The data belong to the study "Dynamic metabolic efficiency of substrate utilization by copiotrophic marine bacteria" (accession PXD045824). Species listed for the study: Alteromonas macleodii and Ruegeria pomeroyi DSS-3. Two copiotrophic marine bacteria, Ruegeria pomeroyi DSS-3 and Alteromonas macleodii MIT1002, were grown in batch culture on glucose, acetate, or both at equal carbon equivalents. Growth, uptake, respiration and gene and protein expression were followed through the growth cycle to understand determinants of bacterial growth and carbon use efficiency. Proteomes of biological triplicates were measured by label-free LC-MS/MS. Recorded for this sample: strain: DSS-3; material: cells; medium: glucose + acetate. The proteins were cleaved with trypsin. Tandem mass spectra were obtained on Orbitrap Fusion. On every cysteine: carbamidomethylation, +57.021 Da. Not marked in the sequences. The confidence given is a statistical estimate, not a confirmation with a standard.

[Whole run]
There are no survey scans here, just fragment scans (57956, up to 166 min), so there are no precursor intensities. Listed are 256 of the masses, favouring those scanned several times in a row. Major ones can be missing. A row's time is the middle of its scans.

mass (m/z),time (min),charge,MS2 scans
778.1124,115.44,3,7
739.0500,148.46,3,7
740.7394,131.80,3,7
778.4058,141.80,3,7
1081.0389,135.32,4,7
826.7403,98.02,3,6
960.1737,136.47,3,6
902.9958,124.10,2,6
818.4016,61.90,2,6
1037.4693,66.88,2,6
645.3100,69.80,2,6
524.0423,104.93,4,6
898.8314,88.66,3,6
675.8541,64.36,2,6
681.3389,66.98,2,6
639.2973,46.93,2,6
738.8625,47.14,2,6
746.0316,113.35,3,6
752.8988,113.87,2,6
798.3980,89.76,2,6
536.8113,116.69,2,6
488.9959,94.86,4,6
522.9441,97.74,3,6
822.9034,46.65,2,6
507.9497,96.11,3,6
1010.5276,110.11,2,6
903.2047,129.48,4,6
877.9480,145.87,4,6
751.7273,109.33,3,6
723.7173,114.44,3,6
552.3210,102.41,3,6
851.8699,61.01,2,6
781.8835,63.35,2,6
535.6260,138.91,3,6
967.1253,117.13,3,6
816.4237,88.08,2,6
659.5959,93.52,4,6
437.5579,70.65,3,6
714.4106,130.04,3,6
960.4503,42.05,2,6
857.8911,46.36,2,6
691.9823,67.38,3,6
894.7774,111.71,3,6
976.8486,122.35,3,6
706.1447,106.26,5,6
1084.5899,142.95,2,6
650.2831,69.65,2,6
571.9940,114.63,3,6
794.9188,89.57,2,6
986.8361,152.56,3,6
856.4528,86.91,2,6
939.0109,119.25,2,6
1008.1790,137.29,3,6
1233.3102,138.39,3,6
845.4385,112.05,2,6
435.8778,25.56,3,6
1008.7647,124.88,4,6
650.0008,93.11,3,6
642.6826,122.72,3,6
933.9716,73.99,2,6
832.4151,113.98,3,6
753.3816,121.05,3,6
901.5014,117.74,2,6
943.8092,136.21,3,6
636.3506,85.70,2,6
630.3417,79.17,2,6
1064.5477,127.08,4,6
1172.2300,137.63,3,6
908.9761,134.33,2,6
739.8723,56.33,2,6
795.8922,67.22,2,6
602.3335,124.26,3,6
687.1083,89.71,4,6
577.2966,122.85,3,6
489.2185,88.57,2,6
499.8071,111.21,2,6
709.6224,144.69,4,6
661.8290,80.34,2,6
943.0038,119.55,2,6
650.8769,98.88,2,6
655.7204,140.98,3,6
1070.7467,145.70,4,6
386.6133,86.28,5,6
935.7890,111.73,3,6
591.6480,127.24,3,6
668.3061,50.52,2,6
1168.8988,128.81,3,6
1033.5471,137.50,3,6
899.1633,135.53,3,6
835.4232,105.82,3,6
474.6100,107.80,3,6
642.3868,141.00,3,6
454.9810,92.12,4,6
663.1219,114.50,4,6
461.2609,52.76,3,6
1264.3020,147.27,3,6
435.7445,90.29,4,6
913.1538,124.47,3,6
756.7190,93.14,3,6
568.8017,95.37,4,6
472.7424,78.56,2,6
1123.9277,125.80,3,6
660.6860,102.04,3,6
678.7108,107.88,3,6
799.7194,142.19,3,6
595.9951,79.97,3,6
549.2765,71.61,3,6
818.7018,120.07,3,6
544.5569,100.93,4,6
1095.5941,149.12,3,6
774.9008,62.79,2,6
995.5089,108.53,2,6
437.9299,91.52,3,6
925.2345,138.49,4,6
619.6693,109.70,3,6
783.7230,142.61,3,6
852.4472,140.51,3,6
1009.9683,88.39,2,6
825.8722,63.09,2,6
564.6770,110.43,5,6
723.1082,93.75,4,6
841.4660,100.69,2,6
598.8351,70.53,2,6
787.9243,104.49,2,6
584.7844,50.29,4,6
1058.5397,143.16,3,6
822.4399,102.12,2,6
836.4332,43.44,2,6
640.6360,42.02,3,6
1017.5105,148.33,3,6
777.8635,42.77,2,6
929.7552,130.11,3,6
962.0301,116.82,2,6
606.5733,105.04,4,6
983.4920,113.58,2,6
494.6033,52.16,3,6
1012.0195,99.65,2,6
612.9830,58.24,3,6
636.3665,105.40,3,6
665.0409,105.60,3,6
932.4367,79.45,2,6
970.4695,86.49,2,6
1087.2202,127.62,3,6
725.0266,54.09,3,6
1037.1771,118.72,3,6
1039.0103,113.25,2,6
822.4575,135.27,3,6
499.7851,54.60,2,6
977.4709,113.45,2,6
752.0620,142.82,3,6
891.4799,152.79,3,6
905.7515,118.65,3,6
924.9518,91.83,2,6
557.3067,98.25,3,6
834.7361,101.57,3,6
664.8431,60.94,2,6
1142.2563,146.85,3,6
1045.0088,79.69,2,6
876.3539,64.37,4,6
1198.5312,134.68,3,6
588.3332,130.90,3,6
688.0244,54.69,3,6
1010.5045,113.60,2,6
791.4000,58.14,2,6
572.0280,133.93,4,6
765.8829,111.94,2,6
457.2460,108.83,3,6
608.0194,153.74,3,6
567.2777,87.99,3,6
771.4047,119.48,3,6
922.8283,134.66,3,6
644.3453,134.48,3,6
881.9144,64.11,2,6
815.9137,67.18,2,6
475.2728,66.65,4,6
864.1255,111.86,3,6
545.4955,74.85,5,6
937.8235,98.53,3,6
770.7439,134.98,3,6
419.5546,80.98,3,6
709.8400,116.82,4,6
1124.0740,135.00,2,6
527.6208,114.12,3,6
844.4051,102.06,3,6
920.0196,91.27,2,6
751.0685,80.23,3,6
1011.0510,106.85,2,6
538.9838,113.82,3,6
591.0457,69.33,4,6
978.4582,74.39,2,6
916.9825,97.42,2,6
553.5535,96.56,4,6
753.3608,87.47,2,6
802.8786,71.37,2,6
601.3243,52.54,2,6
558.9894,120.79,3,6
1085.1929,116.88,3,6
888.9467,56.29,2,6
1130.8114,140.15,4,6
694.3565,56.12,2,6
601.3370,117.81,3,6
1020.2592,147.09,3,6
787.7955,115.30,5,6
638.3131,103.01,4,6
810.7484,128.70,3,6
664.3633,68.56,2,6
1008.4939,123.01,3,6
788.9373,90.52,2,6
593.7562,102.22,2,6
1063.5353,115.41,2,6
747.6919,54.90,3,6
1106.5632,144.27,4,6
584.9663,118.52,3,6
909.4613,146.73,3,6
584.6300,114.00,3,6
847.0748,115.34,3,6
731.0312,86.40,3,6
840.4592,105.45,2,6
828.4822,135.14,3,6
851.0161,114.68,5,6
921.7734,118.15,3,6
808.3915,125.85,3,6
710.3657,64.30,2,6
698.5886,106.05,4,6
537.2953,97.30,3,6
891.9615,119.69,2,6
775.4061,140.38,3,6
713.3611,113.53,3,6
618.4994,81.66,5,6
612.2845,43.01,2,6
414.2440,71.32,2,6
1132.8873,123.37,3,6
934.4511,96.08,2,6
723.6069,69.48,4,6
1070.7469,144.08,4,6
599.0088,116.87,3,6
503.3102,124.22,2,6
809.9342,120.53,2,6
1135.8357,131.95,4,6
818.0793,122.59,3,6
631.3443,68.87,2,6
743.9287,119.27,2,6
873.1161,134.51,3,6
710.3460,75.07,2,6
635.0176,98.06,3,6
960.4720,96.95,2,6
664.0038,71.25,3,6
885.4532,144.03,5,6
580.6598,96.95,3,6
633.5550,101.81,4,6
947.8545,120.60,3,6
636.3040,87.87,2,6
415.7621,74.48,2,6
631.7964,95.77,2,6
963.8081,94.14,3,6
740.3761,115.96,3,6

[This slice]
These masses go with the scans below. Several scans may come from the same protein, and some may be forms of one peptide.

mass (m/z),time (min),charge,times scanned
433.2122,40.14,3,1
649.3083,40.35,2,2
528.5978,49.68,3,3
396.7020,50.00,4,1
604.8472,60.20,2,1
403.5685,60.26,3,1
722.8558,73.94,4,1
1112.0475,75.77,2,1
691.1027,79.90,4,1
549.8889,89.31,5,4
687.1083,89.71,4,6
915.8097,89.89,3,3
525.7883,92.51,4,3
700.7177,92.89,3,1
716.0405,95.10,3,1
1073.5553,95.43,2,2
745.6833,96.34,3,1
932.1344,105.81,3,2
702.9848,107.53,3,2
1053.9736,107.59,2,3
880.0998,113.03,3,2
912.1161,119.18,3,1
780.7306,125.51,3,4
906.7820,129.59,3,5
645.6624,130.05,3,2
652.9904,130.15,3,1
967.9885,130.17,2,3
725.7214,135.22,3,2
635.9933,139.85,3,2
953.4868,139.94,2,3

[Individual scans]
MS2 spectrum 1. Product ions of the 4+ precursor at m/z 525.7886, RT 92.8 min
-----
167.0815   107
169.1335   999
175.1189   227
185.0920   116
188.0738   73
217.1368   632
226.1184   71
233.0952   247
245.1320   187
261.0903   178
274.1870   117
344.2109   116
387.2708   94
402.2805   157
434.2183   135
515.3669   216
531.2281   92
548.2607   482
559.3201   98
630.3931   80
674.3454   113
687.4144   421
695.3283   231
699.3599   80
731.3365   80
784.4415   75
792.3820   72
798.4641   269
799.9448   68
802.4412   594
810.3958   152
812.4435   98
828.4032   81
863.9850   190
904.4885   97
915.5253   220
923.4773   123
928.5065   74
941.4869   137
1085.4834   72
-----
Fragment matches: 402.2805 (y3 +VRK); 515.3669 (y4 +I); 630.3931 (y5 +D); 687.4144 (y6 +G); 344.2109 (y6(2+)); 802.4412 (y7 +D); 915.5253 (y8 +L); 798.4641 (y15(2+)); 863.9850 (y16(2+) +M); 928.5065 (y17(2+) +E); 245.1320 (b2 +LM); 217.1368 (a2); 233.0952 (ME-28 internal); 261.0903 (ME internal)
Candidate sequences:
1) LMEMGGRPVTLLDGDIVRK (0.99)

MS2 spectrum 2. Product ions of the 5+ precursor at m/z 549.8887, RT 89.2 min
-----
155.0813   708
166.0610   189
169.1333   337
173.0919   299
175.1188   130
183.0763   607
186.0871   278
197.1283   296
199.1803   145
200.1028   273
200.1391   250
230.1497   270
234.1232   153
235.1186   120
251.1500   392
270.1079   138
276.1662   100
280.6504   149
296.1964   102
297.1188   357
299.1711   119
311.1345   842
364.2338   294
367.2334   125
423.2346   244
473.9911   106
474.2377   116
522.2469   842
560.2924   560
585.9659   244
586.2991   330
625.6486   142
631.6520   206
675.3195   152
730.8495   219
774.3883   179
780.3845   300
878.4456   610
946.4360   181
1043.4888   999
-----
Fragment matches: 175.1188 (y1 +R); 276.1662 (y2 +T); 423.2346 (y3 +F); 560.2924 (y4 +H); 280.6504 (y4(2+)); 675.3195 (y5 +D); 774.3883 (y6 +V); 946.4360 (y8 +GD); 1043.4888 (y9 +P); 522.2469 (y9(2+)); 586.2991 (y10(2+) +K); 730.8495 (y13(2+) +GMT); 780.3845 (y14(2+) +V); 878.4456 (y16(2+) +PV); 585.9659 (y16(3+)); 631.6520 (y17(3+) +H); 183.0763 (b2-18); 311.1345 (b3-18); 173.0919 (a2); 155.0813 (PG internal); 169.1333 (PV-28 internal); 186.0871 (AN internal); 197.1283 (PV internal); 200.1028 (AQ internal); 230.1497 (TK internal); 235.1186 (HP internal); 251.1500 (IH internal); 270.1079 (PGD internal); 296.1964 (PVV internal); 299.1711 (ANL internal); 364.2338 (LIH internal)
Candidate sequences:
1) EAQANLLIHPVVGMTKPGDVDHFTR (0.99)

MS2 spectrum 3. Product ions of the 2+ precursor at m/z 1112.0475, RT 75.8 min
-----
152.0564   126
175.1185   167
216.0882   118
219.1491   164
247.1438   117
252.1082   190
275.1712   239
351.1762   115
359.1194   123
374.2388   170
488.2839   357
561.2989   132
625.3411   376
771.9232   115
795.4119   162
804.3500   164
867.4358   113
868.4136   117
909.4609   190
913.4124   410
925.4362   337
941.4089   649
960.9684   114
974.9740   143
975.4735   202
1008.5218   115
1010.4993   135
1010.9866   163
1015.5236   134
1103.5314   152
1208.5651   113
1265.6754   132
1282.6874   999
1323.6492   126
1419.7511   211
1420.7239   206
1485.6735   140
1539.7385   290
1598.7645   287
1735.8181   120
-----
Fragment matches: 275.1712 (y3 +AGK); 374.2388 (y4 +V); 488.2839 (y5 +N); 625.3411 (y6 +H); 1015.5236 (y9 +NYL); 1282.6874 (y12 +PAV); 1419.7511 (y13 +H); 867.4358 (y16(2+) +DQA); 247.1438 (b2 +VF); 804.3500 (b8); 941.4089 (b9 +H); 1208.5651 (b12 +PAV); 1485.6735 (b14 +NY); 1598.7645 (b15 +L); 1735.8181 (b16 +H); 868.4136 (b16(2+)); 925.4362 (b17(2+) +N); 974.9740 (b18(2+) +V); 1010.4993 (b19(2+) +A); 1265.6754 (y12-17); 219.1491 (a2); 913.4124 (a9); 1103.5314 (p-17(2+)); 252.1082 (HN internal); 351.1762 (HNV internal); 359.1194 (DDQ internal); 975.4735 (b18(2+) 13C)
Candidate sequences:
1) VFGADDQAHPAVNYLHNVAGK (0.99)

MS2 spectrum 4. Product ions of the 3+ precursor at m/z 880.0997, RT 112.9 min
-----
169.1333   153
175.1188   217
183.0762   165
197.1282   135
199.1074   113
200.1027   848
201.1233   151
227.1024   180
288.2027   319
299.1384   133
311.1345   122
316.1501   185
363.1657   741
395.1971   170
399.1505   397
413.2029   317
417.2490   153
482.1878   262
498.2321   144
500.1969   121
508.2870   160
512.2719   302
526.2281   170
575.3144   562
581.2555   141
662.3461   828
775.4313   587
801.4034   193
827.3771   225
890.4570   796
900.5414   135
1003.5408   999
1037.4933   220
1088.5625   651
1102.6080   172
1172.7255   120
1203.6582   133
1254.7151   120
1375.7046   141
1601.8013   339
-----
Fragment matches: 175.1188 (y1 +R); 288.2027 (y2 +L); 417.2490 (y3 +E); 575.3144 (y5 +GT); 662.3461 (y6 +S); 775.4313 (y7 +I); 890.4570 (y8 +D); 1003.5408 (y9 +L); 1102.6080 (y10 +V); 1203.6582 (y11 +T); 1375.7046 (y13 +GD); 1601.8013 (y15 +PE); 801.4034 (y15(2+)); 200.1027 (b2 +AQ); 363.1657 (b3 +Y); 526.2281 (b4 +Y); 1037.4933 (b9); 183.0762 (b2-17); 498.2321 (a4); 169.1333 (PV-28 internal); 197.1282 (PV internal); 199.1074 (PE-28 internal); 201.1233 (TV internal); 227.1024 (PE internal); 316.1501 (VSE internal); 399.1505 (PEGD internal); 413.2029 (PVSE internal); 500.1969 (PEGDT internal); 512.2719 (PVSEV internal)
Candidate sequences:
1) AQYYPVSEVPEGDTVLDISGTELR (0.99)

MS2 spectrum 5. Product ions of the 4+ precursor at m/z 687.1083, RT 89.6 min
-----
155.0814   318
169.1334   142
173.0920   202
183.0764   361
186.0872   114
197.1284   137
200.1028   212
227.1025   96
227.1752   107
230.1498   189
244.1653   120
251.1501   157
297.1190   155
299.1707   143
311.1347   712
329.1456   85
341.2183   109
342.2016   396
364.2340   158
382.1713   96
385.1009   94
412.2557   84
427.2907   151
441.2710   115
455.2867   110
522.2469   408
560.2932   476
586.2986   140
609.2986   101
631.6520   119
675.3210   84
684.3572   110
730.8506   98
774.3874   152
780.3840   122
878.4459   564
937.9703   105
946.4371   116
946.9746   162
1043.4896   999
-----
Same neutral mass as scan 2, in a different charge state and at about the same time. Shared peaks include that scan's y8, y9, y9(2+), y10(2+), y13(2+), y14(2+), y16(2+) and y17(3+).
Fragment matches: 560.2932 (y4); 675.3210 (y5 +D); 774.3874 (y6 +V); 946.4371 (y8 +GD); 1043.4896 (y9 +P); 522.2469 (y9(2+)); 586.2986 (y10(2+) +K); 730.8506 (y13(2+) +GMT); 780.3840 (y14(2+) +V); 878.4459 (y16(2+) +PV); 946.9746 (y17(2+) +H); 631.6520 (y17(3+)); 329.1456 (b3 +EAQ); 937.9703 (y17-18(2+)); 183.0764 (b2-18); 311.1347 (b3-18); 382.1713 (b4-18); 609.2986 (b6-18); 173.0920 (a2); 155.0814 (PG internal); 169.1334 (PV-28 internal); 186.0872 (AN internal); 197.1284 (PV internal); 200.1028 (AQ internal); 227.1752 (LL internal); 230.1498 (TK internal); 251.1501 (IH internal); 299.1707 (ANL internal); 341.2183 (NLL internal); 364.2340 (LIH internal); 412.2557 (ANLL internal)
Candidate sequences:
1) EAQANLLIHPVVGMTKPGDVDHFTR (0.90)

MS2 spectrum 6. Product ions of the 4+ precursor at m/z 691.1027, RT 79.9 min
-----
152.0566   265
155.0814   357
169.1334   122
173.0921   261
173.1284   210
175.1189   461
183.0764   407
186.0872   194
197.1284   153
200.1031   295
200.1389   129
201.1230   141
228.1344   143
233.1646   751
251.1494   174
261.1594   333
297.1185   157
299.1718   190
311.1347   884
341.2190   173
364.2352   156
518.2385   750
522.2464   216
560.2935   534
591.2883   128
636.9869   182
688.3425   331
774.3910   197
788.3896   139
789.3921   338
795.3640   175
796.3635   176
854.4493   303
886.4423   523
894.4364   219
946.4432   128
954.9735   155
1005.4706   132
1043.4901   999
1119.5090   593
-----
Relative to scan 2, the neutral mass is about 15.97 Da heavier. Shared peaks include that scan's y1, y4, y6, y8, y9 and y9(2+). Moved by the same mass, divided by the ion's charge: scan 2's y14(2+) to 788.3896, y16(2+) to 886.4423, y17(3+) to 636.9869.
Fragment matches: 175.1189 (y1 +R); 560.2935 (y4 +HFT); 774.3910 (y6 +VD); 946.4432 (y8 +GD); 1043.4901 (y9 +P); 522.2464 (y9(2+)); 788.3896 (y14(2+)); 886.4423 (y16(2+) +PV); 954.9735 (y17(2+) +H); 636.9869 (y17(3+)); 854.4493 (y23(3+)); 183.0764 (b2-18); 311.1347 (b3-18); 173.0921 (a2); 155.0814 (PG internal); 169.1334 (PV-28 internal); 186.0872 (AN internal); 197.1284 (PV internal); 200.1031 (AQ internal); 200.1389 (NL-28 internal); 228.1344 (NL internal); 251.1494 (IH internal); 299.1718 (ANL internal); 341.2190 (NLL internal); 364.2352 (LIH internal)
Candidate sequences:
1) EAQANLLIHPVVGM(ox)TKPGDVDHFTR (0.90)
Probable co-eluting peptide: FLSDQTGLPMDR (2+), giving 261.1594 (b2); 518.2385 (y4); 688.3425 (y6); 789.3921 (y7); 1119.5090 (y10)

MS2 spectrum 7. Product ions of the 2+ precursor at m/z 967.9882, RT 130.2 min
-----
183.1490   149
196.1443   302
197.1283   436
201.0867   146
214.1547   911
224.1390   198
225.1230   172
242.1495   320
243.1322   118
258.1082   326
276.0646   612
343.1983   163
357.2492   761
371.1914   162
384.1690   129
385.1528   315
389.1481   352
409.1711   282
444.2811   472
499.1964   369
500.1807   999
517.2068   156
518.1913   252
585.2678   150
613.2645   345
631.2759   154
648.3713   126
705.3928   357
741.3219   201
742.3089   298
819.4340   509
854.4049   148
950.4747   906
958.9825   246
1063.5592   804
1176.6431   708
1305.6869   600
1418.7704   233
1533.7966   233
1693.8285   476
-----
Fragment matches: 357.2492 (y3 +PLK); 444.2811 (y4 +S); 648.3713 (y6 +GF); 705.3928 (y7 +G); 819.4340 (y8 +N); 950.4747 (y9 +M); 1063.5592 (y10 +L); 1176.6431 (y11 +L); 1305.6869 (y12 +E); 1418.7704 (y13 +L); 1533.7966 (y14 +D); 1693.8285 (y15 +C); 242.1495 (b2 +QI); 517.2068 (b4 +CD); 224.1390 (b2-18); 225.1230 (b2-17); 384.1690 (b3-18); 385.1528 (b3-17); 499.1964 (b4-18); 500.1807 (b4-17); 613.2645 (b5-17); 741.3219 (b6-18); 742.3089 (b6-17); 854.4049 (b7-18); 214.1547 (a2); 958.9825 (p-18(2+)); 243.1322 (LE internal); 276.0646 (CD internal); 389.1481 (ICD internal); 518.1913 (CDLE internal)
Candidate sequences:
1) QICDLELLMNGGFSPLK (0.99)

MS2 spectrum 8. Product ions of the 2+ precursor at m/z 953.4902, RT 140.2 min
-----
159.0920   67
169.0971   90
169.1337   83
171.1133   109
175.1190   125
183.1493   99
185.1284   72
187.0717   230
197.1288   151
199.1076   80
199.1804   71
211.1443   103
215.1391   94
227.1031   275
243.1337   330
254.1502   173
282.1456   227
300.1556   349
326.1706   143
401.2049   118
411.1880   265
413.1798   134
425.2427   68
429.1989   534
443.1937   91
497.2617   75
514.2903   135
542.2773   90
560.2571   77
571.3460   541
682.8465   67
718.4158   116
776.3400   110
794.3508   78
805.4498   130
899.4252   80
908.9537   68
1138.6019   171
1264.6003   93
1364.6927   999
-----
Fragment matches: 571.3460 (y5); 718.4158 (y6 +F); 805.4498 (y7 +S); 1138.6019 (y9 +WF); 1364.6927 (y11 +PE); 682.8465 (y11(2+)); 187.0717 (b2 +EG); 300.1556 (b3 +L); 429.1989 (b4 +E); 282.1456 (b3-18); 411.1880 (b4-18); 401.2049 (a4); 171.1133 (GL internal); 183.1493 (IP-28 internal); 199.1076 (PE-28 internal); 211.1443 (IP internal); 215.1391 (LE-28 internal); 227.1031 (PE internal); 243.1337 (LE internal); 326.1706 (PEV internal); 413.1798 (PEW internal); 425.2427 (PEVV internal); 794.3508 (PEWFSF internal); 159.0920 (imm(W))
Candidate sequences:
1) EGLEIPEWFSFPEVVK (0.90)

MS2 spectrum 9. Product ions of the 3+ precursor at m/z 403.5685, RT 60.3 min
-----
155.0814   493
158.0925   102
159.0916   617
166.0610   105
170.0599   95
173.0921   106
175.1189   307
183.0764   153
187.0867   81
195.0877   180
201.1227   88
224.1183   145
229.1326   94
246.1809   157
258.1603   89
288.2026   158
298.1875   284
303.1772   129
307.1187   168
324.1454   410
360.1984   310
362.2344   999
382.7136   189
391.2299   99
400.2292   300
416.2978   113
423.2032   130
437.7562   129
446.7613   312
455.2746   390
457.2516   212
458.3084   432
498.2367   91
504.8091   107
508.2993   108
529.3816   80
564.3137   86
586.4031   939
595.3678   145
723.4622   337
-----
Fragment matches: 416.2978 (y3 +IRK); 529.3816 (y4 +L); 586.4031 (y5 +G); 723.4622 (y6 +H); 362.2344 (y6(2+)); 455.2746 (y7(2+) +W); 504.8091 (y8(2+) +V); 446.7613 (y7-17(2+)); 183.0764 (b2-18); 173.0921 (a2); 195.0877 (HG internal); 324.1454 (WH internal); 159.0916 (imm(W))
Candidate sequences:
1) EAVWHGLIRK (0.99)

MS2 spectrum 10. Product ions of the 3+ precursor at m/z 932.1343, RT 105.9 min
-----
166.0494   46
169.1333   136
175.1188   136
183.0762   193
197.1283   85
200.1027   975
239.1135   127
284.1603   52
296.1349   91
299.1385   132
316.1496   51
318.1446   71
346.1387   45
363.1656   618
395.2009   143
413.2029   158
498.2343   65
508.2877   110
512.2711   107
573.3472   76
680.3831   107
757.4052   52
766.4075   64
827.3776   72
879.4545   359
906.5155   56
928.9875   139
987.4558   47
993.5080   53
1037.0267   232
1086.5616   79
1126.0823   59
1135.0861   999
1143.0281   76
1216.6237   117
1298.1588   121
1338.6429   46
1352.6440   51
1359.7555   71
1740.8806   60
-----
Relative to scan 4, the neutral mass is about 156.10 Da heavier. Recurring here: scan 4's b2, b3 and y1. Moved by the same mass, divided by the ion's charge: scan 4's y3 to 573.3472 (y4 here), y11 to 1359.7555 (y12 here), y15(2+) to 879.4545 (y16(2+) here).
Fragment matches: 175.1188 (y1 +R); 573.3472 (y4 +ELR); 1359.7555 (y12); 680.3831 (y12(2+)); 766.4075 (y14(2+) +GD); 879.4545 (y16(2+) +PE); 928.9875 (y17(2+) +V); 993.5080 (y18(2+) +E); 1037.0267 (y19(2+) +S); 1086.5616 (y20(2+) +V); 1135.0861 (y21(2+) +P); 1216.6237 (y22(2+) +Y); 1298.1588 (y23(2+) +Y); 200.1027 (b2 +AQ); 363.1656 (b3 +Y); 757.4052 (y14-18(2+)); 1740.8806 (y16-17); 1126.0823 (y21-18(2+)); 183.0762 (b2-17); 346.1387 (b3-17); 169.1333 (PV-28 internal); 197.1283 (PV internal); 284.1603 (PVS internal); 316.1496 (VSE internal); 413.2029 (PVSE internal); 512.2711 (PVSEV internal)
Candidate sequences:
1) AQYYPVSEVPEGDTVLDISGTELRR (0.99)
Probable co-eluting peptide: THGVLPVDGPFGDFSDDEGYIAQAKR (3+), giving 239.1135 (b2); 296.1349 (b3); 395.2009 (b4); 508.2877 (b5); 906.5155 (y8); 1352.6440 (y12)

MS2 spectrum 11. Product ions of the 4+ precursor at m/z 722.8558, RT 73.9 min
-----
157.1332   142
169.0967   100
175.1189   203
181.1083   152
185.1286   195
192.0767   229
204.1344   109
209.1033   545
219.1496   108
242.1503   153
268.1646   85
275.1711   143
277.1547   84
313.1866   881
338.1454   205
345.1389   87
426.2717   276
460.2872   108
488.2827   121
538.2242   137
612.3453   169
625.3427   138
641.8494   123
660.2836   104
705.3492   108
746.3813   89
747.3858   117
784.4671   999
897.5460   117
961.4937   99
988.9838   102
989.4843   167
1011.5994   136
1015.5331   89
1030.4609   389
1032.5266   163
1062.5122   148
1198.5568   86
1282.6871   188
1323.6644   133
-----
Relative to scan 3, this peptide measures about 665.31 Da heavier. Shared peaks include scan 3's y3, y5, y6, y9 and y12.
Fragment matches: 204.1344 (y2 +GK); 275.1711 (y3 +A); 488.2827 (y5 +NV); 625.3427 (y6 +H); 1015.5331 (y9 +NYL); 1282.6871 (y12 +PAV); 641.8494 (y12(2+)); 988.9838 (y19(2+)); 1062.5122 (y20(2+) +F); 209.1033 (b2 +AH); 338.1454 (b3 +E); 538.2242 (b5 +AE); 181.1083 (a2); 268.1646 (PAV internal); 989.4843 (y19(2+) 13C)
Candidate sequences:
1) AHEAEKVFGADDQAHPAVNYLHNVAGK (0.90)

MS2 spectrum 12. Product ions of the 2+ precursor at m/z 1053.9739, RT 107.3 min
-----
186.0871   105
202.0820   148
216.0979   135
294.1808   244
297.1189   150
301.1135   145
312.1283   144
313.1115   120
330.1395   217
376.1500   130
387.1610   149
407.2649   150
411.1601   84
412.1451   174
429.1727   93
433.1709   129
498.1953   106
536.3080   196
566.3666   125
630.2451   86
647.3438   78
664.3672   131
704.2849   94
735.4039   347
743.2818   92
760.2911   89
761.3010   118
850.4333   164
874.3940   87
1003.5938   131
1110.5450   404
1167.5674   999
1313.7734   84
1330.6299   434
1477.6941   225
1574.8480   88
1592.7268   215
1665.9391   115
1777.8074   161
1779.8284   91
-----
Fragment matches: 294.1808 (y2 +FK); 407.2649 (y3 +L); 536.3080 (y4 +E); 664.3672 (y5 +Q); 735.4039 (y6 +A); 850.4333 (y7 +D); 1110.5450 (y9 +PY); 1167.5674 (y10 +G); 1330.6299 (y11 +Y); 1477.6941 (y12 +F); 1592.7268 (y13 +D); 1777.8074 (y15 +GQ); 202.0820 (b2 +NS); 330.1395 (b3 +Q); 387.1610 (b4 +G); 630.2451 (b6 +QD); 647.3438 (y5-17); 312.1283 (b3-18); 313.1115 (b3-17); 498.1953 (b5-17); 760.2911 (b7-17); 186.0871 (QG internal); 216.0979 (SQ internal); 301.1135 (GQD internal); 376.1500 (PYD internal); 429.1727 (QGQD internal); 433.1709 (GPYD internal); 704.2849 (PYDAQE internal)
Candidate sequences:
1) NSQGQDFYGPYDAQELFK (0.99)

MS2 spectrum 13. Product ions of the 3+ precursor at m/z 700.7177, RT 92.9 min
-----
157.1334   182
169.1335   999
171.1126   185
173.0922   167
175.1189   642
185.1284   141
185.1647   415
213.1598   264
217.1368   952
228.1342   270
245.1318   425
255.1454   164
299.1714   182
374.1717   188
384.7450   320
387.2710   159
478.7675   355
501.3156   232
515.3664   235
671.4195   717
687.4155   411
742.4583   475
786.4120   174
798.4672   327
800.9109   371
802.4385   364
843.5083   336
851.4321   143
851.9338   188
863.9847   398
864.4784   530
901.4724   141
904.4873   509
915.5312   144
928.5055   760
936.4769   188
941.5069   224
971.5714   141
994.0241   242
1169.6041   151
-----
The same neutral mass as scan 1, in a different charge state and at about the same time. The peaks in common include that scan's b2, y4, y6, y7, y8, y15(2+), y16(2+) and y17(2+).
Fragment matches: 515.3664 (y4); 687.4155 (y6 +GD); 802.4385 (y7 +D); 915.5312 (y8 +L); 798.4672 (y15(2+)); 863.9847 (y16(2+) +M); 928.5055 (y17(2+) +E); 994.0241 (y18(2+) +M); 245.1318 (b2 +LM); 374.1717 (b3 +E); 217.1368 (a2)
Candidate sequences:
1) LMEMGGRPVTLLDGDIVRK (0.90)

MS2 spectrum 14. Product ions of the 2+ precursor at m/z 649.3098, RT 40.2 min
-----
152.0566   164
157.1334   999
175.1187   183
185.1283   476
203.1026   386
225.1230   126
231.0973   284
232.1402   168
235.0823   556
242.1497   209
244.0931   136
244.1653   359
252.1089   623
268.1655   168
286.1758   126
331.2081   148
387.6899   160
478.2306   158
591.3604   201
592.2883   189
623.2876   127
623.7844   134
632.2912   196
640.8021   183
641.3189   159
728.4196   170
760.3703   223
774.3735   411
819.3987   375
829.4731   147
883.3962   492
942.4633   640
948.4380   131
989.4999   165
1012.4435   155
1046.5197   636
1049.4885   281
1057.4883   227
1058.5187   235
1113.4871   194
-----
Fragment matches: 175.1187 (y1 +R); 232.1402 (y2 +G); 331.2081 (y3 +V); 591.3604 (y5 +FI); 728.4196 (y6 +H); 829.4731 (y7 +T); 989.4999 (y8 +C); 1046.5197 (y9 +G); 592.2883 (y10(2+) +H); 252.1089 (b2 +NH); 235.0823 (b2-17); 640.8021 (p-17(2+))
Candidate sequences:
1) NHGCTHFIVGR (0.90)
Probable co-eluting peptide: AITEGGYQSM(ox)PK (2+), giving 185.1283 (b2); 244.1653 (y2); 286.1758 (b3); 478.2306 (y4); 883.3962 (y8); 1012.4435 (y9); 1113.4871 (y10)

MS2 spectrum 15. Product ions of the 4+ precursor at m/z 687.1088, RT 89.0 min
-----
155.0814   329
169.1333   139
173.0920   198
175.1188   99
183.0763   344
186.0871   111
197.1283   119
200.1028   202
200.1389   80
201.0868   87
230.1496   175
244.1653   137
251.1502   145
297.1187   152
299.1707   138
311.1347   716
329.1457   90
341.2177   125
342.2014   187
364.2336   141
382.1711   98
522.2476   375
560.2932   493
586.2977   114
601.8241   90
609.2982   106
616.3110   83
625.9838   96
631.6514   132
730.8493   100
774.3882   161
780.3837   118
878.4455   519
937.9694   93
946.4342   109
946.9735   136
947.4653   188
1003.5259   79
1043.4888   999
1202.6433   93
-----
The same neutral mass as scan 2, at another charge and at about the same time. Recurring here: scan 2's y8, y9, y9(2+), y10(2+), y13(2+), y14(2+), y16(2+) and y17(3+).
Fragment matches: 175.1188 (y1 +R); 560.2932 (y4 +HFT); 774.3882 (y6 +VD); 946.4342 (y8 +GD); 1043.4888 (y9 +P); 522.2476 (y9(2+)); 586.2977 (y10(2+) +K); 730.8493 (y13(2+) +GMT); 780.3837 (y14(2+) +V); 878.4455 (y16(2+) +PV); 946.9735 (y17(2+) +H); 631.6514 (y17(3+)); 201.0868 (b2 +EA); 329.1457 (b3 +Q); 937.9694 (y17-18(2+)); 183.0763 (b2-18); 311.1347 (b3-18); 382.1711 (b4-18); 609.2982 (b6-18); 173.0920 (a2); 155.0814 (PG internal); 169.1333 (PV-28 internal); 186.0871 (AN internal); 197.1283 (PV internal); 200.1028 (AQ internal); 230.1496 (TK internal); 251.1502 (IH internal); 299.1707 (ANL internal); 341.2177 (NLL internal); 364.2336 (LIH internal)
Candidate sequences:
1) EAQANLLIHPVVGMTKPGDVDHFTR (0.99)

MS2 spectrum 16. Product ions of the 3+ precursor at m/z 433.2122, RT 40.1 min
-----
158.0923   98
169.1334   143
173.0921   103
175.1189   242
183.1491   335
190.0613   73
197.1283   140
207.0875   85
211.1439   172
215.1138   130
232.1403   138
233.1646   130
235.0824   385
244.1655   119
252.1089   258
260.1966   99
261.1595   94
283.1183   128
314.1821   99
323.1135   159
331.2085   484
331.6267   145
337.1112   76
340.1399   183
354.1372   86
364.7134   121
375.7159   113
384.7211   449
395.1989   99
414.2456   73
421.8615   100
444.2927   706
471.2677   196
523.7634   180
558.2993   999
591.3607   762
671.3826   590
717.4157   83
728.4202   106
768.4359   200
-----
The same neutral mass as scan 14, at another charge and at about the same time. Shared peaks include that scan's b2, y1, y2, y3, y5 and y6.
Fragment matches: 175.1189 (y1 +R); 232.1403 (y2 +G); 331.2085 (y3 +V); 444.2927 (y4 +I); 591.3607 (y5 +F); 728.4202 (y6 +H); 364.7134 (y6(2+)); 523.7634 (y9(2+) +GCT); 395.1989 (y10(3+) +H); 252.1089 (b2 +NH); 235.0824 (b4(2+) +GC); 354.1372 (b6(2+) +TH); 158.0923 (y1-17); 215.1138 (y2-17); 314.1821 (y3-17); 233.1646 (FI-28 internal); 261.1595 (FI internal)
Candidate sequences:
1) NHGCTHFIVGR (0.99)

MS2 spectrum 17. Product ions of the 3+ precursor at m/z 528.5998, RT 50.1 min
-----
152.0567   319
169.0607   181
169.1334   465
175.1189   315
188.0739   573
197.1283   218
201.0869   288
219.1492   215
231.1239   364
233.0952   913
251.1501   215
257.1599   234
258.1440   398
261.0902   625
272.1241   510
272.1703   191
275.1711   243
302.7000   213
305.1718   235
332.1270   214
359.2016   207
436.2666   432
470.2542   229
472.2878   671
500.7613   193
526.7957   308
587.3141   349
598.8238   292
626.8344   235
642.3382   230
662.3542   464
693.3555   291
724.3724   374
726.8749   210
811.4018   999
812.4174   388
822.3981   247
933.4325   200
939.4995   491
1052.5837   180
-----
Fragment matches: 175.1189 (y1 +R); 272.1703 (y2 +P); 359.2016 (y3 +S); 472.2878 (y4 +L); 587.3141 (y5 +D); 724.3724 (y6 +H); 811.4018 (y7 +S); 939.4995 (y8 +K); 470.2542 (y8(2+)); 1052.5837 (y9 +L); 526.7957 (y9(2+)); 626.8344 (y11(2+) +AE); 662.3542 (y12(2+) +A); 726.8749 (y13(2+) +E); 261.0902 (b2 +ME); 332.1270 (b3 +A); 233.0952 (a2); 201.0869 (EA internal); 272.1241 (EAA internal)
Candidate sequences:
1) MEAAELKSHDLSPR (0.99)

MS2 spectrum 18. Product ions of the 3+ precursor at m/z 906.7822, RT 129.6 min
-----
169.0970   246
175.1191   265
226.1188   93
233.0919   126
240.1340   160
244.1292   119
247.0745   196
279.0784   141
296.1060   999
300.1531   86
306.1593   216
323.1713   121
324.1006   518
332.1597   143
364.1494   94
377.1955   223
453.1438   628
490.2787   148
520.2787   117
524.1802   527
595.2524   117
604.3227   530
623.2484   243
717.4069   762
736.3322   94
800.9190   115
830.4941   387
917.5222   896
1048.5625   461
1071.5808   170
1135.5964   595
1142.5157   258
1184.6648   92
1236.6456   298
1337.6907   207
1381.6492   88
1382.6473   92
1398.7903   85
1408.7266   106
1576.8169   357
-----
Fragment matches: 175.1191 (y1 +R); 306.1593 (y2 +M); 377.1955 (y3 +A); 490.2787 (y4 +L); 604.3227 (y5 +N); 717.4069 (y6 +L); 830.4941 (y7 +L); 917.5222 (y8 +S); 1048.5625 (y9 +M); 1135.5964 (y10 +S); 1236.6456 (y11 +T); 1337.6907 (y12 +T); 1408.7266 (y13 +A); 1576.8169 (y15 +PA); 324.1006 (b2 +CY); 453.1438 (b3 +E); 524.1802 (b4 +A); 623.2484 (b5 +V); 736.3322 (b6 +L); 1142.5157 (b9 +DKY); 1381.6492 (b12 +PAA); 296.1060 (a2); 595.2524 (a5); 169.0970 (PA internal); 240.1340 (PAA internal); 244.1292 (DK internal); 300.1531 (EAV internal); 332.1597 (YPA internal); 364.1494 (YEA internal); 520.2787 (LDKY internal); 1382.6473 (b12 13C)
Candidate sequences:
1) CYEAVLDKYPAATTSMSLLNLAMR (0.99)

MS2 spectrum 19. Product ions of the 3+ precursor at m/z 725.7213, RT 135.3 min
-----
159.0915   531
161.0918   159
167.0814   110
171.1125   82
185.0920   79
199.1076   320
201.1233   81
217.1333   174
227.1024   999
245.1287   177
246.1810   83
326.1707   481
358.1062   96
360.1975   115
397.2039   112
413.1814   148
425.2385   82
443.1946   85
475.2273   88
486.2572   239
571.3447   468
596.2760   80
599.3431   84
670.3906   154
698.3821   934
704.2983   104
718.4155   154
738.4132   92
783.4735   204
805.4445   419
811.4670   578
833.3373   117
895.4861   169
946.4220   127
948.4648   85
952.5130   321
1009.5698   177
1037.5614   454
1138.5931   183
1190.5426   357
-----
Against scan 8, this peptide measures about 269.18 Da heavier. Shared peaks include that scan's y5, y6, y7 and y9. Moved by the same mass: that scan's b4 to 698.3821 (b6 here).
Fragment matches: 246.1810 (y2 +VK); 571.3447 (y5 +PEV); 718.4155 (y6 +F); 805.4445 (y7 +S); 952.5130 (y8 +F); 1138.5931 (y9 +W); 698.3821 (b6); 811.4670 (b7 +I); 1037.5614 (b9 +PE); 670.3906 (a6); 783.4735 (a7); 1009.5698 (a9); 171.1125 (GL internal); 199.1076 (PE-28 internal); 217.1333 (FP-28 internal); 227.1024 (PE internal); 245.1287 (FP internal); 326.1707 (PEV internal); 413.1814 (PEW internal); 425.2385 (PEVV internal); 159.0915 (imm(W))
Candidate sequences:
1) LREGLEIPEWFSFPEVVK (0.90)
Probable co-eluting peptide: QLVSVAASLIPFLENDDANR (3+), giving 360.1975 (y3); 475.2273 (y4); 704.2983 (y6); 833.3373 (y7); 946.4220 (y8); 1190.5426 (y10)

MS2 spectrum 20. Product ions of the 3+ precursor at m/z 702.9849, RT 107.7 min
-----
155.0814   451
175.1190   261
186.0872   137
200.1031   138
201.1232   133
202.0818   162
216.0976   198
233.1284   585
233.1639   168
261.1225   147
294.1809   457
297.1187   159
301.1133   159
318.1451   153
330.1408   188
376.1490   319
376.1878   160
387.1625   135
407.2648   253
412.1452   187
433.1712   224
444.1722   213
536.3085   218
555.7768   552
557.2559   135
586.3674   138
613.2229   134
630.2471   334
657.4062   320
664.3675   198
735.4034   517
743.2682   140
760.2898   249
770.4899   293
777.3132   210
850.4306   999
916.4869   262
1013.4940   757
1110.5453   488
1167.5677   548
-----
The same neutral mass as scan 12, at another charge and at about the same time. Shared peaks include that scan's y2, y3, y4, y5, y6, y7, y9 and y10.
Fragment matches: 294.1809 (y2 +FK); 407.2648 (y3 +L); 536.3085 (y4 +E); 664.3675 (y5 +Q); 735.4034 (y6 +A); 850.4306 (y7 +D); 1013.4940 (y8 +Y); 1110.5453 (y9 +P); 555.7768 (y9(2+)); 1167.5677 (y10 +G); 202.0818 (b2 +NS); 330.1408 (b3 +Q); 387.1625 (b4 +G); 630.2471 (b6 +QD); 777.3132 (b7 +F); 613.2229 (b6-17); 760.2898 (b7-17); 155.0814 (GP internal); 186.0872 (QG internal); 200.1031 (AQ internal); 216.0976 (SQ internal); 233.1284 (PY-28 internal); 261.1225 (PY internal); 301.1133 (GQD internal); 318.1451 (YGP internal); 376.1490 (PYD internal); 433.1712 (GPYD internal); 444.1722 (DAQE internal)
Candidate sequences:
1) NSQGQDFYGPYDAQELFK (0.99)

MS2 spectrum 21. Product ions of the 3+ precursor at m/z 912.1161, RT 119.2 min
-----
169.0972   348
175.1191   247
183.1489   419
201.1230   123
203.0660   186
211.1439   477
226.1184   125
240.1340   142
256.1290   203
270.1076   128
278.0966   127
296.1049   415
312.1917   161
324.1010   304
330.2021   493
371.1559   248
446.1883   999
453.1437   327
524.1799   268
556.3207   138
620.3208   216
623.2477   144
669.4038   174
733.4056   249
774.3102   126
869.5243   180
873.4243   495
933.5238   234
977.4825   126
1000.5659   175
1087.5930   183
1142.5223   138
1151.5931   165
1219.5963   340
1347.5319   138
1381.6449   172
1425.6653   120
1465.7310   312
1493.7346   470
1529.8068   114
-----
Compared with scan 18, this peptide measures about 16.00 Da heavier. The peaks in common include scan 18's b2, b3, b4, b5, b9, b12 and y1. Shifted by that mass: that scan's y5 to 620.3208, y6 to 733.4056, y8 to 933.5238, y10 to 1151.5931.
Fragment matches: 175.1191 (y1 +R); 620.3208 (y5); 733.4056 (y6 +L); 933.5238 (y8 +SL); 1151.5931 (y10 +SM); 324.1010 (b2 +CY); 453.1437 (b3 +E); 524.1799 (b4 +A); 623.2477 (b5 +V); 1142.5223 (b9); 1381.6449 (b12 +PAA); 556.3207 (y5-64); 669.4038 (y6-64); 869.5243 (y8-64); 1000.5659 (y9-64); 1087.5930 (y10-64); 296.1049 (a2); 240.1340 (PAA internal)
Candidate sequences:
1) CYEAVLDKYPAATTSMSLLNLAM(ox)R (0.90)

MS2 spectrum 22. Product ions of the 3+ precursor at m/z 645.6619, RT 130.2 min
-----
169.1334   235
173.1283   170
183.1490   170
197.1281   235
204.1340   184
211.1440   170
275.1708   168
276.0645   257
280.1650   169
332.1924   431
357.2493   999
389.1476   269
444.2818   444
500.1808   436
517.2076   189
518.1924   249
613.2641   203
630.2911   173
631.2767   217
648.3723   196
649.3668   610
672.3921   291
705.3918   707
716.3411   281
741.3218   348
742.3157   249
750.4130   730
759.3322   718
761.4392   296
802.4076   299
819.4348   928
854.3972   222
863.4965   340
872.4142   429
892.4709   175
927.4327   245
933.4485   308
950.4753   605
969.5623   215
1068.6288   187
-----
Same neutral mass as scan 7, at another charge and at about the same time. The peaks in common include that scan's b4, y3, y4, y6, y7, y8 and y9.
Fragment matches: 357.2493 (y3 +PLK); 444.2818 (y4 +S); 648.3723 (y6 +GF); 705.3918 (y7 +G); 819.4348 (y8 +N); 950.4753 (y9 +M); 517.2076 (b4); 630.2911 (b5 +L); 759.3322 (b6 +E); 872.4142 (b7 +L); 802.4076 (y8-17); 933.4485 (y9-17); 500.1808 (b4-17); 613.2641 (b5-17); 741.3218 (b6-18); 183.1490 (PL-28 internal); 211.1440 (PL internal); 276.0645 (CD internal); 389.1476 (ICD internal); 518.1924 (CDLE internal)
Candidate sequences:
1) QICDLELLMNGGFSPLK (0.99)
Probable co-eluting peptide: STLEKLPVTVITGFLGAGK (3+), giving 204.1340 (y2); 275.1708 (y3); 332.1924 (y4); 649.3668 (y7); 672.3921 (b6); 750.4130 (y8); 863.4965 (y9); 969.5623 (b9); 1068.6288 (b10)

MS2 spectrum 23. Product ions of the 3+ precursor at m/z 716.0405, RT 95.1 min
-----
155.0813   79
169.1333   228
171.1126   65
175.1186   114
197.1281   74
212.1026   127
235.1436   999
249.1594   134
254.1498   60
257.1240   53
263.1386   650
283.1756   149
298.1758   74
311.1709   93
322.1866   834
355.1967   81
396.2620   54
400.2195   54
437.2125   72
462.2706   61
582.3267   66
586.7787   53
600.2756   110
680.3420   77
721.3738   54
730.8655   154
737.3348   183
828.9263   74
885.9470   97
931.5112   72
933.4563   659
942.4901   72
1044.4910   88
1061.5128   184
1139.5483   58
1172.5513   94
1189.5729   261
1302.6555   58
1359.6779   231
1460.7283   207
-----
Fragment matches: 175.1186 (y1 +R); 322.1866 (y2 +F); 437.2125 (y3 +D); 600.2756 (y4 +Y); 737.3348 (y5 +H); 933.4563 (y7 +PV); 1061.5128 (y8 +Q); 1189.5729 (y9 +Q); 1302.6555 (y10 +I); 1359.6779 (y11 +G); 680.3420 (y11(2+)); 1460.7283 (y12 +T); 730.8655 (y12(2+)); 828.9263 (y14(2+) +PV); 885.9470 (y16(2+) +GG); 942.4901 (y17(2+) +L); 263.1386 (b2 +VY); 1044.4910 (y8-17); 1172.5513 (y9-17); 586.7787 (y9-17(2+)); 235.1436 (a2); 155.0813 (GP internal); 169.1333 (PV-28 internal); 171.1126 (LG internal); 197.1281 (PV internal); 212.1026 (GGP internal); 254.1498 (GPV internal); 257.1240 (QQ internal); 298.1758 (PVT internal); 311.1709 (GGPV internal); 355.1967 (GPVT internal); 400.2195 (TGIQ internal)
Candidate sequences:
1) VYLGGPVTGIQQPVHYDFR (0.99)

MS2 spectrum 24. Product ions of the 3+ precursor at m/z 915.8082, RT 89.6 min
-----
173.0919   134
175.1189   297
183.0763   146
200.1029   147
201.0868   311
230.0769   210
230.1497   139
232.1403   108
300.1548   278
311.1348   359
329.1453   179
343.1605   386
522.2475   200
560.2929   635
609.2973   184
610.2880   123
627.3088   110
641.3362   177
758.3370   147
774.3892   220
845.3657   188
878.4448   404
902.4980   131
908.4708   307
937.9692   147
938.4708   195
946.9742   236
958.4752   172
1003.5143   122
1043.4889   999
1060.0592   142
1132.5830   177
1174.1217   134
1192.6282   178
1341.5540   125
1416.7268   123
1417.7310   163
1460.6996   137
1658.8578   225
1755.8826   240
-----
Same neutral mass as scan 5, at another charge and at about the same time. Recurring here: scan 5's b3, y4, y6, y9, y9(2+), y16(2+) and y17(2+).
Fragment matches: 175.1189 (y1 +R); 560.2929 (y4 +HFT); 774.3892 (y6 +VD); 1043.4889 (y9 +PGD); 522.2475 (y9(2+)); 1460.6996 (y13); 1755.8826 (y16 +PVV); 878.4448 (y16(2+)); 946.9742 (y17(2+) +H); 1003.5143 (y18(2+) +I); 1060.0592 (y19(2+) +L); 201.0868 (b2 +EA); 329.1453 (b3 +Q); 627.3088 (b6 +ANL); 937.9692 (y17-18(2+)); 183.0763 (b2-18); 311.1348 (b3-18); 609.2973 (b6-18); 610.2880 (b6-17); 173.0919 (a2); 200.1029 (AQ internal); 230.1497 (TK internal); 938.4708 (y17-18(2+) 13C)
Candidate sequences:
1) EAQANLLIHPVVGMTKPGDVDHFTR (0.99)
Probable co-eluting peptide: AEVIGNLTEGQTVDGVVK (2+), giving 300.1548 (b3); 902.4980 (y9); 1132.5830 (y11); 1416.7268 (y14)

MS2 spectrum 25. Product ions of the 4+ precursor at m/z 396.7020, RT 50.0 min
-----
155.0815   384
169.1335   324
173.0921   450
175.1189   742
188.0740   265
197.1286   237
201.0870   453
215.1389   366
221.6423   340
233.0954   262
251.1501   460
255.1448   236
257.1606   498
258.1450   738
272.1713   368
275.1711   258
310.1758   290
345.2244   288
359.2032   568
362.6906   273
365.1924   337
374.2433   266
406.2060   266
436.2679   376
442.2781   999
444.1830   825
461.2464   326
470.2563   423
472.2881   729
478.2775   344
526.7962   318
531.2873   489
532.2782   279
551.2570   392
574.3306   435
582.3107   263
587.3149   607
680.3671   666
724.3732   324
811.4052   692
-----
The same neutral mass as scan 17, at another charge and at about the same time. Recurring here: scan 17's y2, y3, y4, y5, y6, y7, y8(2+) and y9(2+).
Fragment matches: 175.1189 (y1 +R); 272.1713 (y2 +P); 359.2032 (y3 +S); 472.2881 (y4 +L); 587.3149 (y5 +D); 724.3732 (y6 +H); 362.6906 (y6(2+)); 811.4052 (y7 +S); 406.2060 (y7(2+)); 470.2563 (y8(2+) +K); 526.7962 (y9(2+) +L); 255.1448 (y2-17); 461.2464 (y8-18(2+)); 582.3107 (y10-18(2+)); 233.0954 (a2)
Candidate sequences:
1) MEAAELKSHDLSPR (0.99)

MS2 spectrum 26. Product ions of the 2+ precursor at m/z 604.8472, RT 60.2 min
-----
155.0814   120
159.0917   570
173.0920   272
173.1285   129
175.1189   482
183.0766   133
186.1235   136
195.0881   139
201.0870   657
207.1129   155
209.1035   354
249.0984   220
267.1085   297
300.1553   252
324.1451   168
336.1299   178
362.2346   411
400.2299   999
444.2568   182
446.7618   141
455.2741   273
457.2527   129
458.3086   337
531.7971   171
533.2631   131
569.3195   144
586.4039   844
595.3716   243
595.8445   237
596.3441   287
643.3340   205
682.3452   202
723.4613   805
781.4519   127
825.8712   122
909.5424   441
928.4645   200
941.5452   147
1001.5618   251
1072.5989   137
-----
Same neutral mass as scan 9, at another charge and at about the same time. The peaks in common include that scan's y5, y6, y6(2+) and y7(2+).
Fragment matches: 586.4039 (y5); 723.4613 (y6 +H); 362.2346 (y6(2+)); 909.5424 (y7 +W); 455.2741 (y7(2+)); 201.0870 (b2 +EA); 300.1553 (b3 +V); 531.7971 (b9(2+)); 446.7618 (y7-17(2+)); 183.0766 (b2-18); 173.0920 (a2); 595.8445 (p-18(2+)); 195.0881 (HG internal); 324.1451 (WH internal); 159.0917 (imm(W)); 596.3441 (p-18(2+) 13C)
Candidate sequences:
1) EAVWHGLIRK (0.99)

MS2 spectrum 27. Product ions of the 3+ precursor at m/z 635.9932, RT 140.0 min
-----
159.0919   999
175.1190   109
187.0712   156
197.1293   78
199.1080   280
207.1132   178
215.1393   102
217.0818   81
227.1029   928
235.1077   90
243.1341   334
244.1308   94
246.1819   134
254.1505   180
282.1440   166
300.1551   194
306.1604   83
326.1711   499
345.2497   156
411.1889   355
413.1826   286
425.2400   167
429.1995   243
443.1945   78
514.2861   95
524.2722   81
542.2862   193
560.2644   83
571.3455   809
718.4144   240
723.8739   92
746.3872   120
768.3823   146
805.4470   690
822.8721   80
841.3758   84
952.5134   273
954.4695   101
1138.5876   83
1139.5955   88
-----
Same neutral mass as scan 8, at another charge and at about the same time. Shared peaks include that scan's b2, b3, b4, y5, y6, y7 and y9.
Fragment matches: 246.1819 (y2 +VK); 345.2497 (y3 +V); 571.3455 (y5 +PE); 718.4144 (y6 +F); 805.4470 (y7 +S); 952.5134 (y8 +F); 1138.5876 (y9 +W); 187.0712 (b2 +EG); 300.1551 (b3 +L); 429.1995 (b4 +E); 542.2862 (b5 +I); 768.3823 (b7 +PE); 954.4695 (b8 +W); 282.1440 (b3-18); 411.1889 (b4-18); 524.2722 (b5-18); 514.2861 (a5); 199.1080 (PE-28 internal); 207.1132 (FS-28 internal); 215.1393 (LE-28 internal); 227.1029 (PE internal); 235.1077 (FS internal); 243.1341 (LE internal); 326.1711 (PEV internal); 413.1826 (PEW internal); 425.2400 (PEVV internal); 159.0919 (imm(W)); 1139.5955 (y9 13C)
Candidate sequences:
1) EGLEIPEWFSFPEVVK (0.99)

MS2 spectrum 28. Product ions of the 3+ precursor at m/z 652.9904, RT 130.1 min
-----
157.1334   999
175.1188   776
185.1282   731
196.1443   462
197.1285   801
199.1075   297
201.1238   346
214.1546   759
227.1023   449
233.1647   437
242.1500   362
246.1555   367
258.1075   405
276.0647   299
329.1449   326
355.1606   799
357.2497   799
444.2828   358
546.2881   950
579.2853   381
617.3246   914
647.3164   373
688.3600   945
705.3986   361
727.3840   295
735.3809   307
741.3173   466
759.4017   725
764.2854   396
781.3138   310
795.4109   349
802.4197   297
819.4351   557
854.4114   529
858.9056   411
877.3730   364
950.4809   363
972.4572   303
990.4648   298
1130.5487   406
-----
Fragment matches: 357.2497 (y3 +PLK); 444.2828 (y4 +S); 705.3986 (y7 +GGF); 819.4351 (y8 +N); 950.4809 (y9 +M); 242.1500 (b2 +QI); 781.3138 (b6); 688.3600 (y7-17); 802.4197 (y8-17); 764.2854 (b6-17); 877.3730 (b7-17); 990.4648 (b8-17); 214.1546 (a2); 647.3164 (p-17(3+))
Candidate sequences:
1) QICDLELLMNGGFSPLK, carrying a sodium ion in place of a proton (+21.982 Da) at an undetermined site (0.40)

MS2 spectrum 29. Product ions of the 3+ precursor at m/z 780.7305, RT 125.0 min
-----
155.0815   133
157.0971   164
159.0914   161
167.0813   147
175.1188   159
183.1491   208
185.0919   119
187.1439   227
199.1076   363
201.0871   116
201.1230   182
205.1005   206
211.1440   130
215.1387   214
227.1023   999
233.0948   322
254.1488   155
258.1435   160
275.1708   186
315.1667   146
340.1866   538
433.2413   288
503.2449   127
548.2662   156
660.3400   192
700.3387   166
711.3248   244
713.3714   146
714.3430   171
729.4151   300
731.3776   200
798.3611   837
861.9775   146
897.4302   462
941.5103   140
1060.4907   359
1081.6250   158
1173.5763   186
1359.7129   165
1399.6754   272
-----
Fragment matches: 275.1708 (y2 +QK); 433.2413 (y4 +SA); 548.2662 (y5 +D); 711.3248 (y6 +Y); 798.3611 (y7 +S); 897.4302 (y8 +V); 1060.4907 (y9 +Y); 1173.5763 (y10 +L); 1399.6754 (y12 +PE); 700.3387 (y12(2+)); 233.0948 (b2 +TM); 660.3400 (b6); 731.3776 (b7 +A); 941.5103 (b9 +PI); 258.1435 (y2-17); 714.3430 (b7-17); 205.1005 (a2); 183.1491 (PI-28 internal); 199.1076 (PE-28 internal); 201.1230 (LS internal); 211.1440 (PI internal); 227.1023 (PE internal); 315.1667 (LSN internal); 340.1866 (IPE internal)
Candidate sequences:
1) TMLSNLAPIPELYVSYDSAQK (0.99)

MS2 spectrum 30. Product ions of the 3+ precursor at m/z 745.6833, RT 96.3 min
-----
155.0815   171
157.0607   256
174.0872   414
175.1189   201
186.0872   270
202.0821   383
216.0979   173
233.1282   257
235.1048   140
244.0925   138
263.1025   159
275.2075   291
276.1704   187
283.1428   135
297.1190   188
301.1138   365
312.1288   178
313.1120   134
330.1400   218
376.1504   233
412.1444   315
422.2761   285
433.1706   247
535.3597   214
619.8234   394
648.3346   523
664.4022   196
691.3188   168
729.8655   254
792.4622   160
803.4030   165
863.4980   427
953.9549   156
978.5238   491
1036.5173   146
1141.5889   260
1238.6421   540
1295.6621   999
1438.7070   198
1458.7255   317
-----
Against scan 12, the neutral mass is about 128.09 Da heavier. Shared peaks include that scan's b2 and b3. Shifted by that mass: that scan's y2 to 422.2761 (y3 here), y3 to 535.3597 (y4 here), y4 to 664.4022 (y5 here), y5 to 792.4622 (y6 here), y6 to 863.4980 (y7 here).
Fragment matches: 275.2075 (y2 +KK); 422.2761 (y3 +F); 535.3597 (y4 +L); 664.4022 (y5 +E); 792.4622 (y6 +Q); 863.4980 (y7 +A); 978.5238 (y8 +D); 1141.5889 (y9 +Y); 1238.6421 (y10 +P); 619.8234 (y10(2+)); 1295.6621 (y11 +G); 648.3346 (y11(2+)); 1458.7255 (y12 +Y); 729.8655 (y12(2+)); 803.4030 (y13(2+) +F); 202.0821 (b2 +NS); 330.1400 (b3 +Q); 312.1288 (b3-18); 313.1120 (b3-17); 174.0872 (a2); 155.0815 (GP internal); 186.0872 (QG internal); 216.0979 (SQ internal); 244.0925 (QD internal); 263.1025 (DF internal); 276.1704 (FK internal); 301.1138 (GQD internal); 376.1504 (PYD internal); 433.1706 (GPYD internal)
Candidate sequences:
1) NSQGQDFYGPYDAQELFKK (0.99)

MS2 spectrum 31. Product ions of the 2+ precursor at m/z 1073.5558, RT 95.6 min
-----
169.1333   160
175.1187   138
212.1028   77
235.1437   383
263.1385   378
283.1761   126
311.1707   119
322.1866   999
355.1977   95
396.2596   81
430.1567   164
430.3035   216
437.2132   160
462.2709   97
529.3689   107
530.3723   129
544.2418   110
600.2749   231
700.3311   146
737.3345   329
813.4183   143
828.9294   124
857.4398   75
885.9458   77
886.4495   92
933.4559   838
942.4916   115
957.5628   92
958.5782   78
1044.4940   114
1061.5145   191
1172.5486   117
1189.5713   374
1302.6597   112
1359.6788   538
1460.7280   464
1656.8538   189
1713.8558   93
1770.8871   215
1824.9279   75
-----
The same neutral mass as scan 23, in a different charge state and at about the same time. Recurring here: that scan's y8, y9, y10, y11, y12, y14(2+), y16(2+) and y17(2+).
Fragment matches: 175.1187 (y1 +R); 322.1866 (y2 +F); 437.2132 (y3 +D); 600.2749 (y4 +Y); 737.3345 (y5 +H); 933.4559 (y7 +PV); 1061.5145 (y8 +Q); 1189.5713 (y9 +Q); 1302.6597 (y10 +I); 1359.6788 (y11 +G); 1460.7280 (y12 +T); 1656.8538 (y14 +PV); 828.9294 (y14(2+)); 1713.8558 (y15 +G); 857.4398 (y15(2+)); 1770.8871 (y16 +G); 885.9458 (y16(2+)); 942.4916 (y17(2+) +L); 263.1385 (b2 +VY); 1824.9279 (b17); 1044.4940 (y8-17); 1172.5486 (y9-17); 235.1437 (a2); 212.1028 (GGP internal); 311.1707 (GGPV internal); 355.1977 (GPVT internal); 886.4495 (y16(2+) 13C)
Candidate sequences:
1) VYLGGPVTGIQQPVHYDFR (0.99)

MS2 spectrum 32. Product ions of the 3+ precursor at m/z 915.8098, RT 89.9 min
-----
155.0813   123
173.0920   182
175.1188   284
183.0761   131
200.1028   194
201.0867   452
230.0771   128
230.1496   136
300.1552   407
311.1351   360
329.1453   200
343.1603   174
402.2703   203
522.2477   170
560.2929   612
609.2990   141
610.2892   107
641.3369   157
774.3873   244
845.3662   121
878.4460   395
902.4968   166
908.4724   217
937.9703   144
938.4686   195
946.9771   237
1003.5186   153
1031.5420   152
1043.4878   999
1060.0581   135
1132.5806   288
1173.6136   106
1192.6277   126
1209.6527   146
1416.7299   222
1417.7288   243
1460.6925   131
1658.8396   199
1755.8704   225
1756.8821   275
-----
The same neutral mass as scan 2, in a different charge state. The peaks in common include scan 2's y1, y4, y6, y9, y9(2+) and y16(2+).
Fragment matches: 175.1188 (y1 +R); 560.2929 (y4 +HFT); 774.3873 (y6 +VD); 1043.4878 (y9 +PGD); 522.2477 (y9(2+)); 1460.6925 (y13); 1658.8396 (y15 +VV); 1755.8704 (y16 +P); 878.4460 (y16(2+)); 946.9771 (y17(2+) +H); 1003.5186 (y18(2+) +I); 1060.0581 (y19(2+) +L); 1173.6136 (y21(2+) +NL); 201.0867 (b2 +EA); 329.1453 (b3 +Q); 937.9703 (y17-18(2+)); 938.4686 (y17-17(2+)); 183.0761 (b2-18); 311.1351 (b3-18); 609.2990 (b6-18); 173.0920 (a2); 155.0813 (PG internal); 200.1028 (AQ internal); 230.1496 (TK internal); 1756.8821 (y16 13C)
Candidate sequences:
1) EAQANLLIHPVVGMTKPGDVDHFTR (0.99)
Probable co-eluting peptide: AEVIGNLTEGQTVDGVVK (2+), giving 300.1552 (b3); 402.2703 (y4); 902.4968 (y9); 1031.5420 (y10); 1132.5806 (y11); 1416.7299 (y14)

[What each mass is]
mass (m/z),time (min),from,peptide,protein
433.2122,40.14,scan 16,NHGCTHFIVGR,sat
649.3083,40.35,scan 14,NHGCTHFIVGR,sat
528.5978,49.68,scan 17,MEAAELKSHDLSPR,sat
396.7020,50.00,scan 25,MEAAELKSHDLSPR,sat
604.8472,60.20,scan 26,EAVWHGLIRK,sat
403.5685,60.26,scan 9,EAVWHGLIRK,sat
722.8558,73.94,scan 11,AHEAEKVFGADDQAHPAVNYLHNVAGK,sat
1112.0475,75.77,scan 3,VFGADDQAHPAVNYLHNVAGK,sat
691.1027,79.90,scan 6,EAQANLLIHPVVGM(ox)TKPGDVDHFTR,sat
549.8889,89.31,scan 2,EAQANLLIHPVVGMTKPGDVDHFTR,sat
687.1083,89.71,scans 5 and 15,EAQANLLIHPVVGMTKPGDVDHFTR,sat
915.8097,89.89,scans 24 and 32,EAQANLLIHPVVGMTKPGDVDHFTR,sat
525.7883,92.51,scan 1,LMEMGGRPVTLLDGDIVRK,sat
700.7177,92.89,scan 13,LMEMGGRPVTLLDGDIVRK,sat
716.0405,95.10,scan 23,VYLGGPVTGIQQPVHYDFR,sat
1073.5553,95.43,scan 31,VYLGGPVTGIQQPVHYDFR,sat
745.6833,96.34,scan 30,NSQGQDFYGPYDAQELFKK,sat
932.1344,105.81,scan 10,AQYYPVSEVPEGDTVLDISGTELRR,sat
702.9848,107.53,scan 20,NSQGQDFYGPYDAQELFK,sat
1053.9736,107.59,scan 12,NSQGQDFYGPYDAQELFK,sat
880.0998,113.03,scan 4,AQYYPVSEVPEGDTVLDISGTELR,sat
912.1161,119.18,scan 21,CYEAVLDKYPAATTSMSLLNLAM(ox)R,sat
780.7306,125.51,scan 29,TMLSNLAPIPELYVSYDSAQK,sat
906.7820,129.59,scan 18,CYEAVLDKYPAATTSMSLLNLAMR,sat
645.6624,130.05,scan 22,QICDLELLMNGGFSPLK,sat
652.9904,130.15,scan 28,"QICDLELLMNGGFSPLK and a sodium ion in place of a proton (+21.982 Da), position not fixed by the fragments (only a guess)","sat, if the peptide is right"
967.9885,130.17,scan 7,QICDLELLMNGGFSPLK,sat
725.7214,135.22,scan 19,LREGLEIPEWFSFPEVVK,sat
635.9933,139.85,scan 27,EGLEIPEWFSFPEVVK,sat
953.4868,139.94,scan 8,EGLEIPEWFSFPEVVK,sat

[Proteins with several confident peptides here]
- Scans 1, 2, 3, 4, 5, 6, 7, 8, 9, 10, 11, 12, 13, 14, 15, 16, 17, 18, 19, 20, 21, 22, 23, 24, 25, 26, 27, 29, 30, 31 and 32: 17 peptides of Adenylyl-sulfate kinase (sat, Q5LV02). These scans cover residues 2-22, 25-55, 124-169, 213-237, 240-263, 269-289, 297-315, 337-361, 363-380 and 417-435 of its 569 residues. Scan 28 may belong here too.